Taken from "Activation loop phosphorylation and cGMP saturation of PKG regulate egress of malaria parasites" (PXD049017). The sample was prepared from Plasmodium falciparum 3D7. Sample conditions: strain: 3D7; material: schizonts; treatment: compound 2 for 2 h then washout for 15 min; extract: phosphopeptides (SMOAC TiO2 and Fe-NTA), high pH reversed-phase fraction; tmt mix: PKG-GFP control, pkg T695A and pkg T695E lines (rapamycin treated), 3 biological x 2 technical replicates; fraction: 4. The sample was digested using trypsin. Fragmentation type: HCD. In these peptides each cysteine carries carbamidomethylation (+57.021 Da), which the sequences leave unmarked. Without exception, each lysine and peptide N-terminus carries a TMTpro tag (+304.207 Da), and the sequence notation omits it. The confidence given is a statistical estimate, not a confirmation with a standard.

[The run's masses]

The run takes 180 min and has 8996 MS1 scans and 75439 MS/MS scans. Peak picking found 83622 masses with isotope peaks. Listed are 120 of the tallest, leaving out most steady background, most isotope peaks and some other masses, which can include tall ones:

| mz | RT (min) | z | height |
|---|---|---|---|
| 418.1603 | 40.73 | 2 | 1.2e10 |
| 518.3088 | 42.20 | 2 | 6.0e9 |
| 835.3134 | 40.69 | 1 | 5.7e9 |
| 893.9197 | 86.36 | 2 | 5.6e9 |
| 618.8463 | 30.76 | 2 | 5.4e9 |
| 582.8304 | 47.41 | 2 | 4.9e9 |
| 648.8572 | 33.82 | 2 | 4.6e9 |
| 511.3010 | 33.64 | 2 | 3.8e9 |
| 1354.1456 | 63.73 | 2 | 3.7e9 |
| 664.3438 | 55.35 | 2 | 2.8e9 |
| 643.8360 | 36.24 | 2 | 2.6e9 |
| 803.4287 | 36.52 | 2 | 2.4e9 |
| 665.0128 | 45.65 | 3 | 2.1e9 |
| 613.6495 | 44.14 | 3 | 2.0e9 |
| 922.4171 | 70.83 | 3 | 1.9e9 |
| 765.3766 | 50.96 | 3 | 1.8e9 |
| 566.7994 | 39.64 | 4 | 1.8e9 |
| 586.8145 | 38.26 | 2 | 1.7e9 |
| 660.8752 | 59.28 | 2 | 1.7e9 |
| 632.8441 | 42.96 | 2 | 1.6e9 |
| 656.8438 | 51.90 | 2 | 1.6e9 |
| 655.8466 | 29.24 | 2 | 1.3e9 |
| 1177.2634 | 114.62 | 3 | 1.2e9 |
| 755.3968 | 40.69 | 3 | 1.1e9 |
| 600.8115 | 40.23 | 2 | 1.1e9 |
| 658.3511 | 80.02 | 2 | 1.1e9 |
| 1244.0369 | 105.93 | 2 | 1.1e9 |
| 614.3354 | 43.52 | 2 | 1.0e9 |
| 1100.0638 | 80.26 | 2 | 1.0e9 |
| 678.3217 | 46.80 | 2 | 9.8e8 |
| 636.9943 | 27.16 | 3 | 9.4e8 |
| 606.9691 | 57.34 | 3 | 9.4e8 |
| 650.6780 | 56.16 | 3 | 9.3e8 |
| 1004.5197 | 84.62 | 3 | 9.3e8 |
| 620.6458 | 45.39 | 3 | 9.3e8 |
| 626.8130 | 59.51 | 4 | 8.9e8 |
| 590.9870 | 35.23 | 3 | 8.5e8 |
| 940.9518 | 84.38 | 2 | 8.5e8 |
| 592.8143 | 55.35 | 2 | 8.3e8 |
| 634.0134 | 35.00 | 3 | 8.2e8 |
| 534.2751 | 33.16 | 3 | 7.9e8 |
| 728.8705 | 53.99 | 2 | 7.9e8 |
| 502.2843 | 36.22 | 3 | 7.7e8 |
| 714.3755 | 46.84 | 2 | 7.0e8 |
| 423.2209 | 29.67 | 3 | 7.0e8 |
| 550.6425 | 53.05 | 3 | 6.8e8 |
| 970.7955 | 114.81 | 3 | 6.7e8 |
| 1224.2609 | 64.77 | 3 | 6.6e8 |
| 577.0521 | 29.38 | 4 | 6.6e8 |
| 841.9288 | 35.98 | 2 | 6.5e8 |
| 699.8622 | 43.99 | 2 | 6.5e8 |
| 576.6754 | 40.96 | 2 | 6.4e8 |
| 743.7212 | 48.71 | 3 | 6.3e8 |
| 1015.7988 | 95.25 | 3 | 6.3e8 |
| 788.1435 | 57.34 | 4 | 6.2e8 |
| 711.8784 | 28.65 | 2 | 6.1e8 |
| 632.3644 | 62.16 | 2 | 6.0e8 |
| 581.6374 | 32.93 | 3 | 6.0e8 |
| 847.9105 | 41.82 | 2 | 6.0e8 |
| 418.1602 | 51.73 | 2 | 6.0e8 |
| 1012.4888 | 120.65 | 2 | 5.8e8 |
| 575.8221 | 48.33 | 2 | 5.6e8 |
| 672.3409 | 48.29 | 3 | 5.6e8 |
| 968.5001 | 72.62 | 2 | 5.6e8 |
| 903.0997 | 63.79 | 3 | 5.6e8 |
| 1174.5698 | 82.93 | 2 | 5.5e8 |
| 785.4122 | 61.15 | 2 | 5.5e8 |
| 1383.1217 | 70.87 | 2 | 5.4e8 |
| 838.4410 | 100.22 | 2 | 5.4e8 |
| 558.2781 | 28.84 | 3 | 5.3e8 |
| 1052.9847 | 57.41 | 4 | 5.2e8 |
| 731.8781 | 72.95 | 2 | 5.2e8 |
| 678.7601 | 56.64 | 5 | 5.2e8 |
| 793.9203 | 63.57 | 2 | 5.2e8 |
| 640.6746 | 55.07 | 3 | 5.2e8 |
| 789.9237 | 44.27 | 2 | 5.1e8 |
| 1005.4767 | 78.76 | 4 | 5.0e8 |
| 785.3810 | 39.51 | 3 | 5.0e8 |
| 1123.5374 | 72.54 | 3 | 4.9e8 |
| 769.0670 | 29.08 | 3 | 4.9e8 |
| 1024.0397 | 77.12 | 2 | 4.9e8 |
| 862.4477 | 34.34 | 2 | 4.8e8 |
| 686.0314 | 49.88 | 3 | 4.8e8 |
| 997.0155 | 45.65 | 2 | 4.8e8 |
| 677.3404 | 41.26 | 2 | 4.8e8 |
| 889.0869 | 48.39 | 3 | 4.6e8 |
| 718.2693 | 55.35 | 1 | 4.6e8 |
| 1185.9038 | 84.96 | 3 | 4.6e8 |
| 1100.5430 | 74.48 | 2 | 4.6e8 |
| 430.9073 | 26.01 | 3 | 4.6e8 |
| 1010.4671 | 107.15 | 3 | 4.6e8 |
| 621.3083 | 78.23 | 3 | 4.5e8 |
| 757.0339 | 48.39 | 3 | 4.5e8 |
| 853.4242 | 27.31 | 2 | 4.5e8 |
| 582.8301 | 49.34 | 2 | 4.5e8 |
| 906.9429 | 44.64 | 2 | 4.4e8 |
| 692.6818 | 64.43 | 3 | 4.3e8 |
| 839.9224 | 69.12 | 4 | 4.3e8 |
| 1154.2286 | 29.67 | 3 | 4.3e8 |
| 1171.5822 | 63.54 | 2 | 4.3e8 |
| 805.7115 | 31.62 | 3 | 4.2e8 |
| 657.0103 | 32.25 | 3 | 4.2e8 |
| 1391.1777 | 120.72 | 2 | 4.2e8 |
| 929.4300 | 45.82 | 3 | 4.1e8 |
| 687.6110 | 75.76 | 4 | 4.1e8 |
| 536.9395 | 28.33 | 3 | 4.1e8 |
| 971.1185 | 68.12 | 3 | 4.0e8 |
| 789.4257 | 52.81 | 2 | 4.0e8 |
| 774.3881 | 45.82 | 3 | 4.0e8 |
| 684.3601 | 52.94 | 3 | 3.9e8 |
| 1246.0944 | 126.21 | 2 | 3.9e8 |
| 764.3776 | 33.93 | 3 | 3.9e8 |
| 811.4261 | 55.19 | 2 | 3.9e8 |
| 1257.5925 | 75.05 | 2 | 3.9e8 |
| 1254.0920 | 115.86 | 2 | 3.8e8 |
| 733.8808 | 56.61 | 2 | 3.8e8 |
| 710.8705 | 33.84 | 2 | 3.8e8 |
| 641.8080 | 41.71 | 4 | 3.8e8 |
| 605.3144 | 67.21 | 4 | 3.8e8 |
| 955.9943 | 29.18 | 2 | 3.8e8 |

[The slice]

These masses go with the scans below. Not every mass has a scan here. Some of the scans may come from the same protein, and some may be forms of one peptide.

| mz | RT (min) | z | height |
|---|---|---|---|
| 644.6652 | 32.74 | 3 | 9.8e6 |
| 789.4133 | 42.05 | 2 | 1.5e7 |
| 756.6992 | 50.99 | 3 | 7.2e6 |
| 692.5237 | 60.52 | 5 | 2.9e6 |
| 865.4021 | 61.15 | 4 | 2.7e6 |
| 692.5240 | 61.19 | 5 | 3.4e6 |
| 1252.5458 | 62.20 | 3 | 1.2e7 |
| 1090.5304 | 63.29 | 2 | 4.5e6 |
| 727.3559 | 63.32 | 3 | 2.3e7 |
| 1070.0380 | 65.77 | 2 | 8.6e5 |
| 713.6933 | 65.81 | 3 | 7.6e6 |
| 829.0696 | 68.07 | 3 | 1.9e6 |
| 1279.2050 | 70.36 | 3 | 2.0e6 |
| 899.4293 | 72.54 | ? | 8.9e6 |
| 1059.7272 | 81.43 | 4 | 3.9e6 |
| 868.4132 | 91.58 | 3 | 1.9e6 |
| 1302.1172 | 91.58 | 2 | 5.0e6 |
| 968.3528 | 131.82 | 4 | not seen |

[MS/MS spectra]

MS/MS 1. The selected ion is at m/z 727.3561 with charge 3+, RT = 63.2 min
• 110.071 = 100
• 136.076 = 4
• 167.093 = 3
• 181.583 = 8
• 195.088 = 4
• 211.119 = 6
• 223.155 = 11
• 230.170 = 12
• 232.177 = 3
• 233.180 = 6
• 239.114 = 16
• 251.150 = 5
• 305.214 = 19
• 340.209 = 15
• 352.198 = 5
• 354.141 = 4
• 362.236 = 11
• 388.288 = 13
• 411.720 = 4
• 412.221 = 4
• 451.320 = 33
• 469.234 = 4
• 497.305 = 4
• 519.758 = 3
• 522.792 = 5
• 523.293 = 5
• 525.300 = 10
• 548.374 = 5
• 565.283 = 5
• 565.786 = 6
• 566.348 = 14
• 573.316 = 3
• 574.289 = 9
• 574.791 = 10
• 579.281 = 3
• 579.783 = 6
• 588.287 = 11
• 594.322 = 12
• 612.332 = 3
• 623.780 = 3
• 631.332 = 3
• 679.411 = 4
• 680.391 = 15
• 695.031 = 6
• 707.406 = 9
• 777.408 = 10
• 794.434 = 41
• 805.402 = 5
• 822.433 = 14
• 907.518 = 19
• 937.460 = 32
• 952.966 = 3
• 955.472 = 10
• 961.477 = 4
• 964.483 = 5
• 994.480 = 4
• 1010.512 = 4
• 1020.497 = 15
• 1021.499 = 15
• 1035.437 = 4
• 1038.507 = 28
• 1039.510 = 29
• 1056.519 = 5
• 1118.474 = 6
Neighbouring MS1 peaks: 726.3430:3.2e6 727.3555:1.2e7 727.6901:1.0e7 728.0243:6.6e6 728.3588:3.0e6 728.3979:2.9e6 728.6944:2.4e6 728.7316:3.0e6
Assignments: 451.320 y1 +K, 566.348 y2 +D, 680.391 y3 +N, 794.434 y4 +N, 907.518 y5 +I, 522.792 y6++ +H, 573.316 y7++ +T, 362.236 b1 +G, 525.300 b2 +Y, 1035.437 b6, 777.408 y4-NH3, 594.322 b3-H3PO4, 707.406 b4-H3PO4, 822.433 b5-H3PO4, 937.460 b6-H3PO4, 1038.507 b7-H3PO4, 1118.474 b7-H2O, 588.287 b8-H3PO4++, 497.305 a2, 211.119 int TH-CO, 223.155 int HI-CO, 239.114 int TH, 251.150 int HI, 352.198 int THI, 354.141 int DTH, 110.071 immonium H, 136.076 immonium Y, 305.214 intact tag, 523.293 y6++ 13C, 1039.510 b7-H3PO4 13C
What it could be: {"GYS(ph)LDDTHINNDK": "99%"}
From: Chorein N-terminal domain-containing protein (PF3D7_0522400, C0H4F8)

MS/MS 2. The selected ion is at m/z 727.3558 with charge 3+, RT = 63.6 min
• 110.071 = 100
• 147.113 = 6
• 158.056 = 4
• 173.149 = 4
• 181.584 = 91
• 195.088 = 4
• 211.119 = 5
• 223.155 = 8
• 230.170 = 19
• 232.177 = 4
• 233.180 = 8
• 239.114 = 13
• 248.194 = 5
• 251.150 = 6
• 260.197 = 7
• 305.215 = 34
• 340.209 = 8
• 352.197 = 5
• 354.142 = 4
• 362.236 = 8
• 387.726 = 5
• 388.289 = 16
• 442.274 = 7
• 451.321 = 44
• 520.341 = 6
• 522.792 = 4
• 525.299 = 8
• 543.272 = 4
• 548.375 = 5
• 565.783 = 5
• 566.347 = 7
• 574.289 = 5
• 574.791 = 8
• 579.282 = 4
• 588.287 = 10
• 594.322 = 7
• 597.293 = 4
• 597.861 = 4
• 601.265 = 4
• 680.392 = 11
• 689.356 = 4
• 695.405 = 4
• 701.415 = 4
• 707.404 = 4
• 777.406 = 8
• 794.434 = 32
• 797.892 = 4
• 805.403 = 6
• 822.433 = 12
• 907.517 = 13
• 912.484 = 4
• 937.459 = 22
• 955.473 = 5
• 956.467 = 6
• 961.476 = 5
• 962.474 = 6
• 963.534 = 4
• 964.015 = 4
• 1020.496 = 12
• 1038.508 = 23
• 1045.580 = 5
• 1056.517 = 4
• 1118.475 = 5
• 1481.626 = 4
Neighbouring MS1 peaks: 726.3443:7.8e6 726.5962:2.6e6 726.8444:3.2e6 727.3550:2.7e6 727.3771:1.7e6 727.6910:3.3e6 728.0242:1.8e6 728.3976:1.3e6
Same precursor as scan 1 and at about the same time. Recurring here: scan 1's b1, b2, y1, y2, y3, y4, y5 and y6++.
Assignments: 451.321 y1 +K, 566.347 y2 +D, 680.392 y3 +N, 794.434 y4 +N, 907.517 y5 +I, 522.792 y6++ +H, 362.236 b1 +G, 525.299 b2 +Y, 777.406 y4-NH3, 594.322 b3-H3PO4, 707.404 b4-H3PO4, 822.433 b5-H3PO4, 937.459 b6-H3PO4, 1038.508 b7-H3PO4, 1118.475 b7-H2O, 588.287 b8-H3PO4++, 211.119 int TH-CO, 223.155 int HI-CO, 239.114 int TH, 251.150 int HI, 352.197 int THI, 354.142 int DTH, 110.071 immonium H, 305.215 intact tag
What it could be: {"GYS(ph)LDDTHINNDK": "99%"}
From: Chorein N-terminal domain-containing protein (PF3D7_0522400, C0H4F8)

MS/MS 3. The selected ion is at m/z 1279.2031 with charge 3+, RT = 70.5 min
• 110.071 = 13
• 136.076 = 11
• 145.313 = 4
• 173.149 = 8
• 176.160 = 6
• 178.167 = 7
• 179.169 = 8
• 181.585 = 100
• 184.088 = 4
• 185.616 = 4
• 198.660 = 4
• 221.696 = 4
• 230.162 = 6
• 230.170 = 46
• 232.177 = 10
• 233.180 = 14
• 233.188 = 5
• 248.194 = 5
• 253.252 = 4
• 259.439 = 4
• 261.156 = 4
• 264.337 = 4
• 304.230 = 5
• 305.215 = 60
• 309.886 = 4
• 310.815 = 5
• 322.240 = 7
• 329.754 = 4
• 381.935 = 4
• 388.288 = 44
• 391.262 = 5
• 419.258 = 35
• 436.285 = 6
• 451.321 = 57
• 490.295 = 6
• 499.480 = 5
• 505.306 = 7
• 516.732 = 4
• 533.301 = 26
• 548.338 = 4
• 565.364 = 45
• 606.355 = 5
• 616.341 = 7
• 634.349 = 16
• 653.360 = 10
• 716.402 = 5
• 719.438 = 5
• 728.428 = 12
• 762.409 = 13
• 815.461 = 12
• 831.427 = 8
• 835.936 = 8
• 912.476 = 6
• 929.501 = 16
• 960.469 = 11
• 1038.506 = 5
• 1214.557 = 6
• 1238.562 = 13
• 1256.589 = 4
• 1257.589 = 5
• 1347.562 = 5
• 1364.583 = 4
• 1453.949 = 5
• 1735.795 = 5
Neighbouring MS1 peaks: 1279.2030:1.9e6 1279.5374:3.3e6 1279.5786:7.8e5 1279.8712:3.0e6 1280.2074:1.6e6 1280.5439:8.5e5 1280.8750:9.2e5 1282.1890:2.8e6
Assignments: 451.321 y1 +K, 565.364 y2 +N, 728.428 y3 +Y, 815.461 y4 +S, 929.501 y5 +N, 1364.583 y8 +CCD, 419.258 b1 +N, 533.301 b2 +N, 634.349 b3 +T, 762.409 b4 +Q, 548.338 y2-NH3, 912.476 y5-NH3, 1347.562 y8-NH3, 616.341 b3-H2O, 831.427 b5-H3PO4, 960.469 b6-H3PO4, 1238.562 b8-H3PO4, 835.936 b9-H3PO4++, 391.262 a1, 505.306 a2, 606.355 a3, 136.076 immonium Y, 305.215 intact tag
What it could be: {"NNTQS(ph)EYDKYEES(ph)DCCDNSYNK": "70%", "NNTQS(ph)EYDKY(ph)EESDCCDNSYNK": "30%"}
Positional isomers that this scan does not fully resolve.
From: Chorein N-terminal domain-containing protein (PF3D7_0522400, C0H4F8)

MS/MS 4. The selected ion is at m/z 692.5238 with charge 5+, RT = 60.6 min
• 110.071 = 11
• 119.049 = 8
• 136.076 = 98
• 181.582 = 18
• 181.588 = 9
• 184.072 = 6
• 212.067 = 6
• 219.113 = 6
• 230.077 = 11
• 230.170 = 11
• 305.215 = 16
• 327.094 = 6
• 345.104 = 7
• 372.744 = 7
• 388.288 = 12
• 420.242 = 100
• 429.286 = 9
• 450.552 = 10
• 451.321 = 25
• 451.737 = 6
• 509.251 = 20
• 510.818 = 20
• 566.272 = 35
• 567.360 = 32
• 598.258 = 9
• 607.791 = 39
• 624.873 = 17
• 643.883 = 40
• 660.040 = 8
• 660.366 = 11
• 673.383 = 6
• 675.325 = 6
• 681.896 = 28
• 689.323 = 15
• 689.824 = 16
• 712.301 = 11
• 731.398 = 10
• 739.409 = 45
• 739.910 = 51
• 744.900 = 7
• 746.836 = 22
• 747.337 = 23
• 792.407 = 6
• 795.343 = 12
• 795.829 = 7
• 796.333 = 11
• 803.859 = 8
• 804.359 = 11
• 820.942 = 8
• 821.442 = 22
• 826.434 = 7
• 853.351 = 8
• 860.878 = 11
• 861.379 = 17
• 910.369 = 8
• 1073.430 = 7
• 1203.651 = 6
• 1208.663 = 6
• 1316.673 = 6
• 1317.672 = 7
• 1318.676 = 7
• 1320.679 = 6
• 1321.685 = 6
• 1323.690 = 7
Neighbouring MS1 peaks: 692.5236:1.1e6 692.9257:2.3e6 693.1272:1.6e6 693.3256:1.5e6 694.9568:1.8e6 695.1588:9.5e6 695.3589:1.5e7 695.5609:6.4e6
Assignments: 451.321 y1 +K, 372.744 y3++ +HR, 429.286 y4++ +I, 510.818 y5++ +Y, 567.360 y6++ +L, 624.873 y7++ +D, 681.896 y8++ +N, 739.409 y9++ +D, 820.942 y10++ +Y, 420.242 b1 +D, 451.737 b5++, 509.251 b6++ +D, 566.272 b7++ +N, 795.829 b10++ +T(ph)YD, 673.383 y8-NH3++, 607.791 b8-H3PO4++, 689.323 b9-H3PO4++, 746.836 b10-H3PO4++, 803.859 b11-H3PO4++, 860.878 b12-H3PO4++, 230.077 int DN, 345.104 int DDN, 598.258 int PNRDD, 712.301 int PNRDDN, 110.071 immonium H, 136.076 immonium Y, 305.215 intact tag, 689.824 b9-H3PO4++ 13C, 739.910 y9++ 13C, 747.337 b10-H3PO4++ 13C, 796.333 b10++ 13C, 804.359 b11-H3PO4++ 13C, 861.379 b12-H3PO4++ 13C
What it could be: {"DPNRDDNT(ph)YDNNYDNDLYIHRK": "99%"}
From: Chorein N-terminal domain-containing protein (PF3D7_0522400, C0H4F8)

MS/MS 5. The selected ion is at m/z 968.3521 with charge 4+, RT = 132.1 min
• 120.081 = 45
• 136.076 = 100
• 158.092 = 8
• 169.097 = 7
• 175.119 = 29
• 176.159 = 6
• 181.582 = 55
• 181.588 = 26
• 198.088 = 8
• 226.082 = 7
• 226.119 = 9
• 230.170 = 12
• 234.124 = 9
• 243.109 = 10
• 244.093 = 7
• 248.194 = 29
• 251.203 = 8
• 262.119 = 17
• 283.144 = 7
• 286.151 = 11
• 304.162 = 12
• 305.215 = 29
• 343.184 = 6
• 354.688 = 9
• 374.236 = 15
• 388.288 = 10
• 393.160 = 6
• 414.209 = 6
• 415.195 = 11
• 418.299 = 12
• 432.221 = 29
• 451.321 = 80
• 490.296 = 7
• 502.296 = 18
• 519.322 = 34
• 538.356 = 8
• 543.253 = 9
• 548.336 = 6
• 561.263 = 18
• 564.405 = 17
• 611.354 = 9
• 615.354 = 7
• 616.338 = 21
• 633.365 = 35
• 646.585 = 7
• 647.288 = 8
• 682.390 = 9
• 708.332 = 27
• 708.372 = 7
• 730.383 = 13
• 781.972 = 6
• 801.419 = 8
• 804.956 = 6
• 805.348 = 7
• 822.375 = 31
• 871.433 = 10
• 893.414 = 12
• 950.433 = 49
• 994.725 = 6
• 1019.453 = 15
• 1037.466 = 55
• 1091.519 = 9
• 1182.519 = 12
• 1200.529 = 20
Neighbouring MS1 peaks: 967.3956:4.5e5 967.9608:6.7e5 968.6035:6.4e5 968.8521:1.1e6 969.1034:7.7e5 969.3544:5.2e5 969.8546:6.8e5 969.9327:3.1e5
Assignments: nothing assigned
What it could be: unassigned

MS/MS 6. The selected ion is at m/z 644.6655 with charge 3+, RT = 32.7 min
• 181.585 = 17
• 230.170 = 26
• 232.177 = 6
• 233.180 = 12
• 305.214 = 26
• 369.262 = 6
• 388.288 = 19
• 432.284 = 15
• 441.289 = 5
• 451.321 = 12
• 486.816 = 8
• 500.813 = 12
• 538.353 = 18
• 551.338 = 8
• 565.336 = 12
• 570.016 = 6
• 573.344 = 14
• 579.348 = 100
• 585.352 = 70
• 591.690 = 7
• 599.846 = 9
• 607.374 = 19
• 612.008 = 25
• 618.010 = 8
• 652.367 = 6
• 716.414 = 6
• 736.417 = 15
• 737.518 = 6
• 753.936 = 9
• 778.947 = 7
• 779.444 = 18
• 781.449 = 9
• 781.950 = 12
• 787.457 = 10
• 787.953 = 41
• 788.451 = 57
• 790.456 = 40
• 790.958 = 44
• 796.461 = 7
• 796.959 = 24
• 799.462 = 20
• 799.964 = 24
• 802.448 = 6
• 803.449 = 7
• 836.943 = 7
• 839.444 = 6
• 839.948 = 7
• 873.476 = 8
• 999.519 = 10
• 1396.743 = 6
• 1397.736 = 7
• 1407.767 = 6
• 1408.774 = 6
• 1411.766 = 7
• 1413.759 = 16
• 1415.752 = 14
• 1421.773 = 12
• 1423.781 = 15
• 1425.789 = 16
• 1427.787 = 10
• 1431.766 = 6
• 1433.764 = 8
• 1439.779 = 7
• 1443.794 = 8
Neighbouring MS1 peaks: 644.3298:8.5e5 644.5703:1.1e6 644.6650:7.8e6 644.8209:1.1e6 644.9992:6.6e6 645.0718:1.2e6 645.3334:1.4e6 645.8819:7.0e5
Assignments: 451.321 y1 +K, 538.353 y2 +S, 737.518 b1 +K, 369.262 b1++, 607.374 y3-H3PO4, 736.417 y4-H3PO4, 873.476 y5-H3PO4, 432.284 b3-H3PO4++, 500.813 b4-H3PO4++, 565.336 b5-H3PO4++, 612.008 p-H3PO4+++, 305.214 intact tag
What it could be: {"KGS(ph)HES(ph)SK": "85%"}
From: Chorein N-terminal domain-containing protein (PF3D7_0522400, C0H4F8)

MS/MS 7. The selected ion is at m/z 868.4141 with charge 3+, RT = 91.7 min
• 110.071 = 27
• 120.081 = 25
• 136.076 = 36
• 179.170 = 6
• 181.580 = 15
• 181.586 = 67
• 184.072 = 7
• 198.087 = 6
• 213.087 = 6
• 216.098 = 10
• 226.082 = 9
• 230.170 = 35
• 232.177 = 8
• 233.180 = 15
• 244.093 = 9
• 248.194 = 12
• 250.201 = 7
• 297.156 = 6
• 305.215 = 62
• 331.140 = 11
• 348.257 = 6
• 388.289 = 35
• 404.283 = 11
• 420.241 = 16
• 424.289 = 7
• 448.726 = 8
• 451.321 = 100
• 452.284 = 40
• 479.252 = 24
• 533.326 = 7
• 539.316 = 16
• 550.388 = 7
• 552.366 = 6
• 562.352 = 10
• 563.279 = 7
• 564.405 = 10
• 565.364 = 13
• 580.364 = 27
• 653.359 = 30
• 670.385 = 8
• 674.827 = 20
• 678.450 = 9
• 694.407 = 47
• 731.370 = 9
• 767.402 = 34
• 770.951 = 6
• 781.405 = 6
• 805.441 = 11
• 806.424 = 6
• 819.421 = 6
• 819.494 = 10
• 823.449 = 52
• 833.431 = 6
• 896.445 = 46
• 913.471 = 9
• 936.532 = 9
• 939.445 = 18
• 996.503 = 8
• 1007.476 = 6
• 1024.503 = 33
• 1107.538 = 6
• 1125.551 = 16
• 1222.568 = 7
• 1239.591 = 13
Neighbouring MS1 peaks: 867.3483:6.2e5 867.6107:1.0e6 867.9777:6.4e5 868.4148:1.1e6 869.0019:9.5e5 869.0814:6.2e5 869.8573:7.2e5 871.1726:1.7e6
Assignments: 451.321 y1 +K, 580.364 y2 +E, 694.407 y3 +N, 823.449 y4 +E, 936.532 y5 +I, 452.284 b1 +F, 539.316 b2 +S, 653.359 b3 +N, 767.402 b4 +N, 896.445 b5 +E, 1024.503 b6 +Q, 1125.551 b7 +T, 1239.591 b8 +N, 562.352 y2-H2O, 805.441 y4-H2O, 806.424 y4-NH3, 1007.476 b6-NH3, 1107.538 b7-H2O, 1222.568 b8-NH3, 424.289 a1, 996.503 a6, 198.087 int TN-H2O, 216.098 int TN, 226.082 int NE-H2O, 244.093 int NE, 120.081 immonium F, 305.215 intact tag
What it could be: {"FSNNEQTNFS(ph)NIENEK": "99%"}
From: Chorein N-terminal domain-containing protein (PF3D7_0522400, C0H4F8)

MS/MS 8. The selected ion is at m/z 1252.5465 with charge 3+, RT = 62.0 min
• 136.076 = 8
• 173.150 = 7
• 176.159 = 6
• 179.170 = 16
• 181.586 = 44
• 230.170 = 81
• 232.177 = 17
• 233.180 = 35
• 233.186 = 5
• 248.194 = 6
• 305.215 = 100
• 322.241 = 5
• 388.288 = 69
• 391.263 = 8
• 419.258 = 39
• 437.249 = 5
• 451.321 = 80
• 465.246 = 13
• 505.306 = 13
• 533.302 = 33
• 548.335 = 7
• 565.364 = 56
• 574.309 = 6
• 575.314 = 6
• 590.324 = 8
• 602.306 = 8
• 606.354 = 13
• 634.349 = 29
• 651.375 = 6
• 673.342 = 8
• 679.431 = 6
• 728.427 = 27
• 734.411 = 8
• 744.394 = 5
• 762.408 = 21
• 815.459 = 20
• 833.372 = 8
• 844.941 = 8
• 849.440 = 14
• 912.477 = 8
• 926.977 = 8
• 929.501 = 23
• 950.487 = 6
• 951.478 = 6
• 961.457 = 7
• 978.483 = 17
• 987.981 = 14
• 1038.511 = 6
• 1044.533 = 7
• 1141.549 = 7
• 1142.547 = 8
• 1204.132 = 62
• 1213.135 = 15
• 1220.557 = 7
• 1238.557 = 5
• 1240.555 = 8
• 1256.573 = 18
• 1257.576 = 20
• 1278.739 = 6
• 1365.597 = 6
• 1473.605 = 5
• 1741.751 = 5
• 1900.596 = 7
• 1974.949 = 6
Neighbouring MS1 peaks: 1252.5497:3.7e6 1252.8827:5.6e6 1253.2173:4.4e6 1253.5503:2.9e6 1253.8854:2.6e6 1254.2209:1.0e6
Assignments: 451.321 y1 +K, 565.364 y2 +N, 728.427 y3 +Y, 815.459 y4 +S, 929.501 y5 +N, 1044.533 y6 +D, 419.258 b1 +N, 533.302 b2 +N, 634.349 b3 +T, 762.408 b4 +Q, 849.440 b5 +S, 978.483 b6 +E, 1141.549 b7 +Y, 1256.573 b8 +D, 844.941 b9++ +K, 548.335 y2-NH3, 912.477 y5-NH3, 744.394 b4-H2O, 961.457 b6-NH3, 1238.557 b8-H2O, 391.263 a1, 505.306 a2, 606.354 a3, 734.411 a4, 950.487 a6, 136.076 immonium Y, 305.215 intact tag, 1142.547 b7 13C, 1257.576 b8 13C
What it could be: {"NNTQSEYDKYEES(ph)DCCDNSYNK": "80%", "NNTQSEYDKY(ph)EESDCCDNSYNK": "20%"}
Positional isomers that this scan does not fully resolve.
From: Chorein N-terminal domain-containing protein (PF3D7_0522400, C0H4F8)

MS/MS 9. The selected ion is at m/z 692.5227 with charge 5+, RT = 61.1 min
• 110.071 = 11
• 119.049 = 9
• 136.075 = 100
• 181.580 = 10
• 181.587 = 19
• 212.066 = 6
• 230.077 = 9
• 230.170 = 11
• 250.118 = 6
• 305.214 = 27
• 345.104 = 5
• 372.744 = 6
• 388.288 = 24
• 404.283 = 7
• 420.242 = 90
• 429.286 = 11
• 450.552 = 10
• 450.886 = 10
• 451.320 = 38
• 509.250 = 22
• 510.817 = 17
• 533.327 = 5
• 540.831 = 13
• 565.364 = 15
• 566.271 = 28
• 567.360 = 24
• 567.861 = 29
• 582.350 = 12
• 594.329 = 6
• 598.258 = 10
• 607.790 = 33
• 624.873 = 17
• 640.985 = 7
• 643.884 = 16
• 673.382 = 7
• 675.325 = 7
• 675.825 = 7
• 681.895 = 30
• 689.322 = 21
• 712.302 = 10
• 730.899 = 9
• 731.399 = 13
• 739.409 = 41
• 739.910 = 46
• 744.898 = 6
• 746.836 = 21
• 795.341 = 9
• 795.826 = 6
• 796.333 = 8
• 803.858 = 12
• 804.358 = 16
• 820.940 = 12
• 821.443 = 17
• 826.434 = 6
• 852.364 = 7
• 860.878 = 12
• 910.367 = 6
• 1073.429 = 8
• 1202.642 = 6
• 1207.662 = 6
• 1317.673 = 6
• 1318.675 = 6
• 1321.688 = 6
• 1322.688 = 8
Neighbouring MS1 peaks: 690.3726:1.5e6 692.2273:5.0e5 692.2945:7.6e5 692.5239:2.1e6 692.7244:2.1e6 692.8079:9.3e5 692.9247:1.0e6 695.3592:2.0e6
The same precursor as scan 4. Recurring here: that scan's y3++, y4++, y5++, y6++, y7++, y8++, y9++ and y10++.
Assignments: 451.320 y1 +K, 372.744 y3++ +HR, 429.286 y4++ +I, 510.817 y5++ +Y, 567.360 y6++ +L, 624.873 y7++ +D, 681.895 y8++ +N, 739.409 y9++ +D, 820.940 y10++ +Y, 420.242 b1 +D, 509.250 b6++, 566.271 b7++ +N, 795.826 b10++ +T(ph)YD, 673.382 y8-NH3++, 730.899 y9-NH3++, 607.790 b8-H3PO4++, 689.322 b9-H3PO4++, 746.836 b10-H3PO4++, 803.858 b11-H3PO4++, 860.878 b12-H3PO4++, 230.077 int DN, 345.104 int DDN, 598.258 int PNRDD, 712.302 int PNRDDN, 110.071 immonium H, 136.075 immonium Y, 305.214 intact tag, 567.861 y6++ 13C, 731.399 y9-NH3++ 13C, 739.910 y9++ 13C, 796.333 b10++ 13C, 804.358 b11-H3PO4++ 13C, 821.443 y10++ 13C
What it could be: {"DPNRDDNT(ph)YDNNYDNDLYIHRK": "99%"}
From: Chorein N-terminal domain-containing protein (PF3D7_0522400, C0H4F8)

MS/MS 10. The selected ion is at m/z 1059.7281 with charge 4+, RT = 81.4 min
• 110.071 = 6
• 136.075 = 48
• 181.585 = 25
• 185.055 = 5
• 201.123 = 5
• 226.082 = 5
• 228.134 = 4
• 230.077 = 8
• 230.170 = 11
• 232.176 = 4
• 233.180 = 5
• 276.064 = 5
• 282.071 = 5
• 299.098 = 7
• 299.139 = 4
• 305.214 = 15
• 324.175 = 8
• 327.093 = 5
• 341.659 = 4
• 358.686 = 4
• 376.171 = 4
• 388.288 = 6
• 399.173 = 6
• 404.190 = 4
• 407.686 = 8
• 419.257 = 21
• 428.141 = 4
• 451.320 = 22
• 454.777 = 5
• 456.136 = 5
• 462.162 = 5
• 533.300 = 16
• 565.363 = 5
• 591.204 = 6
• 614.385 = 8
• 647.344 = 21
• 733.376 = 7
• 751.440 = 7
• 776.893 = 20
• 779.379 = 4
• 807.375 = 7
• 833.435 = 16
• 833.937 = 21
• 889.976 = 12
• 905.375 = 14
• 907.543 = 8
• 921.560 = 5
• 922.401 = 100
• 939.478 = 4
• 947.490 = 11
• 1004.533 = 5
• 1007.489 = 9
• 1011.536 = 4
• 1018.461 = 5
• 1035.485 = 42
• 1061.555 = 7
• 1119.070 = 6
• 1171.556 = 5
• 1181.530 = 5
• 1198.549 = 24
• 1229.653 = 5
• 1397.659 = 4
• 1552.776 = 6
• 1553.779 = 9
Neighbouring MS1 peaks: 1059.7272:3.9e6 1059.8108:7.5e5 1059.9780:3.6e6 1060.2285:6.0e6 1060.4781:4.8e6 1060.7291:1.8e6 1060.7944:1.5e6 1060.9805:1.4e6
Assignments: 451.320 y1 +K, 614.385 y2 +Y, 751.440 y3 +H, 907.543 y4 +R, 733.376 y9++, 1552.776 y10 +S, 776.893 y10++, 833.435 y11++ +I, 889.976 y12++ +I, 947.490 y13++ +D, 419.257 b1 +N, 533.300 b2 +N, 647.344 b3 +N, 807.375 b4 +C, 922.401 b5 +D, 1035.485 b6 +I, 1198.549 b7 +Y, 905.375 b5-NH3, 1018.461 b6-NH3, 1181.530 b7-NH3, 779.379 a4, 1007.489 a6, 201.123 int IS, 228.134 int NL, 230.077 int DN, 276.064 int CD, 110.071 immonium H, 136.075 immonium Y, 305.214 intact tag, 833.937 y11++ 13C, 1553.779 y10 13C
What it could be: {"NNNCDIYYS(ph)DNENDNLDIISSNQNDRHYK": "90%", "NNNCDIYY(ph)SDNENDNLDIISSNQNDRHYK": "5%"}
Positional isomers that this scan does not fully resolve.
From: Chorein N-terminal domain-containing protein (PF3D7_0522400, C0H4F8)

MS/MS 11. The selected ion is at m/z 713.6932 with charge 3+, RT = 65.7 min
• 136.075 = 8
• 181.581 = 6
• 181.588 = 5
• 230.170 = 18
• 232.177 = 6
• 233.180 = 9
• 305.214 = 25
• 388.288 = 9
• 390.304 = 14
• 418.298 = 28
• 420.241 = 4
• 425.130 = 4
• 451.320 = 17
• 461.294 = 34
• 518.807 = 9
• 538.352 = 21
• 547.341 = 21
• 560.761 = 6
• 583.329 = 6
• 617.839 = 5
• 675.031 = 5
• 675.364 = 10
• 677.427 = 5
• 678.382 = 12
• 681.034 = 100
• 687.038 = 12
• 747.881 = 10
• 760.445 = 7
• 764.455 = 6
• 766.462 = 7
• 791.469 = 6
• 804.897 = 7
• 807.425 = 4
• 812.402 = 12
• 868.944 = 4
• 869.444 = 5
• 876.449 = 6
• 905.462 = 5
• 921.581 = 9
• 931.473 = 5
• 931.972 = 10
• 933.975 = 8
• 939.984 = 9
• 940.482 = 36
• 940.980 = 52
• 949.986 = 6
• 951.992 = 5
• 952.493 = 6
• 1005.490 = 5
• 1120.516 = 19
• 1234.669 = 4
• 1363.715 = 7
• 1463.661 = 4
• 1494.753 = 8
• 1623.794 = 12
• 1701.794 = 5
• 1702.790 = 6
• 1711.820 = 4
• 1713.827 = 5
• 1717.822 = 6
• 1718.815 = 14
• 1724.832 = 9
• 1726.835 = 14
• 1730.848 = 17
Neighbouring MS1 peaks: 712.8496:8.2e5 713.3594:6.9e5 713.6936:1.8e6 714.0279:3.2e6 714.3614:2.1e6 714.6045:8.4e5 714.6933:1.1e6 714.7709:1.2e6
Assignments: 451.320 y1 +K, 538.352 y2 +S, 921.581 y5 +LNR, 461.294 y5++, 518.807 y6++ +D, 583.329 y7++ +E, 418.298 b1 +I, 547.341 b2 +E, 678.382 b3 +M, 807.425 b4 +E, 677.427 y3-NH3, 791.469 y4-NH3, 1234.669 y8-H3PO4, 617.839 y8-H3PO4++, 1363.715 y9-H3PO4, 1494.753 y10-H3PO4, 747.881 y10-H3PO4++, 1623.794 y11-H3PO4, 812.402 y11-H3PO4++, 876.449 b5-H3PO4, 1005.490 b6-H3PO4, 1120.516 b7-H3PO4, 390.304 a1, 681.034 p-H3PO4+++, 305.214 intact tag
What it could be: {"IEMES(ph)EDLNRSK": "99%"}
From: Chorein N-terminal domain-containing protein (PF3D7_0522400, C0H4F8)

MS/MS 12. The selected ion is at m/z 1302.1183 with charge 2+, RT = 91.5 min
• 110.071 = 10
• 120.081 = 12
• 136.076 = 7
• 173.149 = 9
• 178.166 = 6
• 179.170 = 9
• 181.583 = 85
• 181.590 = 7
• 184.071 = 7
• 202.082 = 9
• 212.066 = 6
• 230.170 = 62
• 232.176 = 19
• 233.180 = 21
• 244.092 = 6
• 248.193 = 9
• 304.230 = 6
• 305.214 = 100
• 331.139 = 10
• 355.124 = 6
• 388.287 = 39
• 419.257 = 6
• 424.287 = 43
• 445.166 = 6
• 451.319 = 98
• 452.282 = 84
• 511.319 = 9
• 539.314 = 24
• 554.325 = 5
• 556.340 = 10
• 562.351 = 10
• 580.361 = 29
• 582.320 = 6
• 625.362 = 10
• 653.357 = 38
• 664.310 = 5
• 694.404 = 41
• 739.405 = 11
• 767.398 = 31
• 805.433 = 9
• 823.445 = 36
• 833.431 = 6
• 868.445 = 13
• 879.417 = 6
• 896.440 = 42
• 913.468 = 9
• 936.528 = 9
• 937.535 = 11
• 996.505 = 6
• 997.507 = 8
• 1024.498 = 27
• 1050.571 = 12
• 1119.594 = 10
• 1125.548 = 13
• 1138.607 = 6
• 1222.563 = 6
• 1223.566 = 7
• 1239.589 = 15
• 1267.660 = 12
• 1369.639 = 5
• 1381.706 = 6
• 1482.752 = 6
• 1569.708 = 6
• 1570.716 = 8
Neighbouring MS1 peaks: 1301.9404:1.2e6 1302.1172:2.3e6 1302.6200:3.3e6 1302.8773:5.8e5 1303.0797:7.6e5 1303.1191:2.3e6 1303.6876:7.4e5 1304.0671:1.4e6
Same neutral mass as scan 7, in a different charge state and at about the same time. Recurring here: that scan's b6, b7, b8, y1, y2, y3, y4 and y5.
Assignments: 451.319 y1 +K, 580.361 y2 +E, 694.404 y3 +N, 823.445 y4 +E, 936.528 y5 +I, 1050.571 y6 +N, 452.282 b1 +F, 539.314 b2 +S, 653.357 b3 +N, 767.398 b4 +N, 896.440 b5 +E, 1024.498 b6 +Q, 1125.548 b7 +T, 1239.589 b8 +N, 562.351 y2-H2O, 805.433 y4-H2O, 1119.594 y7-H3PO4, 879.417 b5-NH3, 1222.563 b8-NH3, 1369.639 b9-NH3, 1569.708 b11-H3PO4, 424.287 a1, 511.319 a2, 625.362 a3, 739.405 a4, 868.445 a5, 996.505 a6, 184.071 int SN-H2O, 202.082 int SN, 244.092 int NE, 445.166 int SNNE, 120.081 immonium F, 305.214 intact tag, 937.535 y5 13C, 997.507 a6 13C, 1223.566 b8-NH3 13C, 1570.716 b11-H3PO4 13C
What it could be: {"FSNNEQTNFS(ph)NIENEK": "99%"}
From: Chorein N-terminal domain-containing protein (PF3D7_0522400, C0H4F8)

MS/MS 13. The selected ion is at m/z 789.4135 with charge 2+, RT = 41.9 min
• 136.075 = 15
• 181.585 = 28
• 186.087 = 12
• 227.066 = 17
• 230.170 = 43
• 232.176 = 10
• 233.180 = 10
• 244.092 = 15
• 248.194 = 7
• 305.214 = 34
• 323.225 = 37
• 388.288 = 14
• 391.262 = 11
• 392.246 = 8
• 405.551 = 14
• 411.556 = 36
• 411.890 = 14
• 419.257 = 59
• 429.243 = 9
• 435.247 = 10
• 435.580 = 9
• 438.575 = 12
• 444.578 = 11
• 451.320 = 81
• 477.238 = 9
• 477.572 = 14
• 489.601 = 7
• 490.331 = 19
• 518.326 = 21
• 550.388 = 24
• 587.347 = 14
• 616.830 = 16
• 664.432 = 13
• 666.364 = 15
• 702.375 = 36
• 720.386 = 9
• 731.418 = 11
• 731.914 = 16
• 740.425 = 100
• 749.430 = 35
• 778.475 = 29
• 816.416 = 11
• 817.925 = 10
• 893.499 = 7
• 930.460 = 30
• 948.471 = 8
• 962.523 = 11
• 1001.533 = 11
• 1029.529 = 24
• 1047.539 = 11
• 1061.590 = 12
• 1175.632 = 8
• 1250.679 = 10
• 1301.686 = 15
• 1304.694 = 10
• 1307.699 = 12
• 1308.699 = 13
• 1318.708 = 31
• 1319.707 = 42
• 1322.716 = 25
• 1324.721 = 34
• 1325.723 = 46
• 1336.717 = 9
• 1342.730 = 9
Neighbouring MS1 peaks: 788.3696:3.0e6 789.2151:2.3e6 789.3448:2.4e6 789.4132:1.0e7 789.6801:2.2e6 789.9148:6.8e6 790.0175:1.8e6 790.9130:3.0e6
Assignments: 451.320 y1 +K, 550.388 y2 +V, 664.432 y3 +N, 778.475 y4 +N, 893.499 y5 +D, 419.257 b1 +N, 518.326 b2 +V, 962.523 y6-H3PO4, 1061.590 y7-H3PO4, 587.347 b3-H3PO4, 702.375 b4-H3PO4, 816.416 b5-H3PO4, 930.460 b6-H3PO4, 1029.529 b7-H3PO4, 391.262 a1, 490.331 a2, 740.425 p-H3PO4++, 305.214 intact tag
What it could be: {"NVS(ph)DNNVK": "99%"}
From: Chorein N-terminal domain-containing protein (PF3D7_0522400, C0H4F8)

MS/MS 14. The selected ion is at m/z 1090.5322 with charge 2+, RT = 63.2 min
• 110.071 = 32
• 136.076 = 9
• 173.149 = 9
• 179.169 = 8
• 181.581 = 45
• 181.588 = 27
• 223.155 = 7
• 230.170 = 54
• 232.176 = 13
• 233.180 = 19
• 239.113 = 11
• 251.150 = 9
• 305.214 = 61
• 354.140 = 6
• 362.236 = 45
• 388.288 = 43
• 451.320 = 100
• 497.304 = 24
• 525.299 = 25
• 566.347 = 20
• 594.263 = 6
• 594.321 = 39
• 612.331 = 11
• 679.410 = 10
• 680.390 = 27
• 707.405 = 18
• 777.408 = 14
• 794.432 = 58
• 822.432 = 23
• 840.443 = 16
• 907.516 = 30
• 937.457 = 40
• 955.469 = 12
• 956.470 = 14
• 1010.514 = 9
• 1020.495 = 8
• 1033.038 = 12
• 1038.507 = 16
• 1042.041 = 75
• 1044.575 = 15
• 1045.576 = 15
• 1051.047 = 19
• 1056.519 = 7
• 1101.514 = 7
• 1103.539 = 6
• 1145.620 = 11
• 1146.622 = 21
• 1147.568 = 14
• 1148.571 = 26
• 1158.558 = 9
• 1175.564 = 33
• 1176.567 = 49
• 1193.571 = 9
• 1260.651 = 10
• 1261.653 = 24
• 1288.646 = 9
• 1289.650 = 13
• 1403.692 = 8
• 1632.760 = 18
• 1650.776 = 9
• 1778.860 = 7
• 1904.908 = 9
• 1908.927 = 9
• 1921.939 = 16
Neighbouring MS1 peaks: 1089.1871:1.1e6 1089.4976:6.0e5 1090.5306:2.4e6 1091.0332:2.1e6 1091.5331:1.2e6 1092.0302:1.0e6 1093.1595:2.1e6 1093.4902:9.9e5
The same neutral mass as scan 1, in a different charge state and at about the same time. Shared peaks include that scan's b1, b2, y1, y2, y3, y4 and y5.
Assignments: 451.320 y1 +K, 566.347 y2 +D, 680.390 y3 +N, 794.432 y4 +N, 907.516 y5 +I, 1044.575 y6 +H, 1145.620 y7 +T, 1260.651 y8 +D, 362.236 b1 +G, 525.299 b2 +Y, 777.408 y4-NH3, 594.321 b3-H3PO4, 707.405 b4-H3PO4, 822.432 b5-H3PO4, 937.457 b6-H3PO4, 1038.507 b7-H3PO4, 1175.564 b8-H3PO4, 1288.646 b9-H3PO4, 497.304 a2, 223.155 int HI-CO, 239.113 int TH, 251.150 int HI, 354.140 int DTH, 110.071 immonium H, 136.076 immonium Y, 305.214 intact tag, 1045.576 y6 13C, 1289.650 b9-H3PO4 13C
What it could be: {"GYS(ph)LDDTHINNDK": "98%"}
From: Chorein N-terminal domain-containing protein (PF3D7_0522400, C0H4F8)

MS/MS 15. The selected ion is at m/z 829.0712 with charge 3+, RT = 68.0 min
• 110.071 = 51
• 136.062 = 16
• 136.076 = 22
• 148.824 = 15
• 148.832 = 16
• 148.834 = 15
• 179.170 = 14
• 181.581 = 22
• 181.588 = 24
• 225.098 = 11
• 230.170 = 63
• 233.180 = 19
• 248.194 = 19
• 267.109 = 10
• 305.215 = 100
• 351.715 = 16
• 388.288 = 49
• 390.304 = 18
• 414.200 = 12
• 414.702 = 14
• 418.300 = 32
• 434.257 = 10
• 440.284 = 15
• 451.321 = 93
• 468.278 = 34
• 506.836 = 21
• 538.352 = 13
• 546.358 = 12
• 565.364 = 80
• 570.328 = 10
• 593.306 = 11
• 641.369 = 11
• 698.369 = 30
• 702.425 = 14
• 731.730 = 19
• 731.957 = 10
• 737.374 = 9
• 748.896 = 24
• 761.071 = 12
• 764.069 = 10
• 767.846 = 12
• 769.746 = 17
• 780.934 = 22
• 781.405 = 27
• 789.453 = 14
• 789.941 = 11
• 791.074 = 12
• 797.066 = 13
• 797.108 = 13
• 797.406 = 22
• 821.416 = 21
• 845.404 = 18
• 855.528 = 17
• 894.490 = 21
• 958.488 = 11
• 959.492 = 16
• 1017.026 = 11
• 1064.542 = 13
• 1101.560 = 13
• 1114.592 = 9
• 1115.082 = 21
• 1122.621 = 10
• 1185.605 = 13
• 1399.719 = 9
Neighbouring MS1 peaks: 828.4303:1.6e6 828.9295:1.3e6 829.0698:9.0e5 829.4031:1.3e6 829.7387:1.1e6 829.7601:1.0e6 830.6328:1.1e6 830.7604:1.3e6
Assignments: 451.321 y1 +K, 565.364 y2 +N, 702.425 y3 +H, 351.715 y3++, 789.453 y4 +S, 468.278 b1 +Y, 698.369 b3 +TE, 845.404 b4 +M(ox), 958.488 b5 +L, 1101.560 y7-H3PO4, 781.405 b4-CH4SO, 894.490 b5-CH4SO, 440.284 a1, 110.071 immonium H, 136.076 immonium Y, 305.215 intact tag
What it could be: {"YTEM(ox)LLNTS(ph)ENSHNK": "85%", "YTEM(ox)LLNTSENS(ph)HNK": "5%", "YTEM(ox)LLNT(ph)SENSHNK": "5%"}
Positional isomers that this scan does not fully resolve.
From: Chorein N-terminal domain-containing protein (PF3D7_0522400, C0H4F8)

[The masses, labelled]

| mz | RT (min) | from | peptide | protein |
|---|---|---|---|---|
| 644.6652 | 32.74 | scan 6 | KGS(ph)HES(ph)SK | Chorein N-terminal domain-containing protein (C0H4F8) |
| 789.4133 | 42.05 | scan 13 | NVS(ph)DNNVK | Chorein N-terminal domain-containing protein (C0H4F8) |
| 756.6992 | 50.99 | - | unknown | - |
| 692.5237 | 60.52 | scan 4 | DPNRDDNT(ph)YDNNYDNDLYIHRK | Chorein N-terminal domain-containing protein (C0H4F8) |
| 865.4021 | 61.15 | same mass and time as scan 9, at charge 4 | DPNRDDNT(ph)YDNNYDNDLYIHRK | Chorein N-terminal domain-containing protein (C0H4F8) |
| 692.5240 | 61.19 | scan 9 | DPNRDDNT(ph)YDNNYDNDLYIHRK | Chorein N-terminal domain-containing protein (C0H4F8) |
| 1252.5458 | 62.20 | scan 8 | NNTQSEYDKYEES(ph)DCCDNSYNK (site uncertain) | Chorein N-terminal domain-containing protein (C0H4F8) |
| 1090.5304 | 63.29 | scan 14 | GYS(ph)LDDTHINNDK | Chorein N-terminal domain-containing protein (C0H4F8) |
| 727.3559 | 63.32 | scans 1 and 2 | GYS(ph)LDDTHINNDK | Chorein N-terminal domain-containing protein (C0H4F8) |
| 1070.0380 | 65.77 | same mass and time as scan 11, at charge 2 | IEMES(ph)EDLNRSK | Chorein N-terminal domain-containing protein (C0H4F8) |
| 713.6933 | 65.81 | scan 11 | IEMES(ph)EDLNRSK | Chorein N-terminal domain-containing protein (C0H4F8) |
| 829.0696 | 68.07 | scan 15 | YTEM(ox)LLNTS(ph)ENSHNK (site uncertain) | Chorein N-terminal domain-containing protein (C0H4F8) |
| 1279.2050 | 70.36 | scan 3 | NNTQS(ph)EYDKYEES(ph)DCCDNSYNK (site uncertain) | Chorein N-terminal domain-containing protein (C0H4F8) |
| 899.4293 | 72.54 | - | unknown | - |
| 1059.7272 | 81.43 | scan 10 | NNNCDIYYS(ph)DNENDNLDIISSNQNDRHYK (site uncertain) | Chorein N-terminal domain-containing protein (C0H4F8) |
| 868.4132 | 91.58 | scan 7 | FSNNEQTNFS(ph)NIENEK | Chorein N-terminal domain-containing protein (C0H4F8) |
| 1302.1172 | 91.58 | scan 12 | FSNNEQTNFS(ph)NIENEK | Chorein N-terminal domain-containing protein (C0H4F8) |
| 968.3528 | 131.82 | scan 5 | unknown | - |

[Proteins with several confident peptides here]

- Scans 1, 2, 3, 4, 6, 7, 8, 9, 10, 11, 12, 13, 14 and 15: 9 peptides of Chorein N-terminal domain-containing protein (PF3D7_0522400, C0H4F8). These scans cover residues 4501-4513, 4554-4575, 4589-4604, 5164-5175, 5224-5245, 5739-5767, 6752-6759, 7557-7571 and 8256-8263 of its 9307 residues.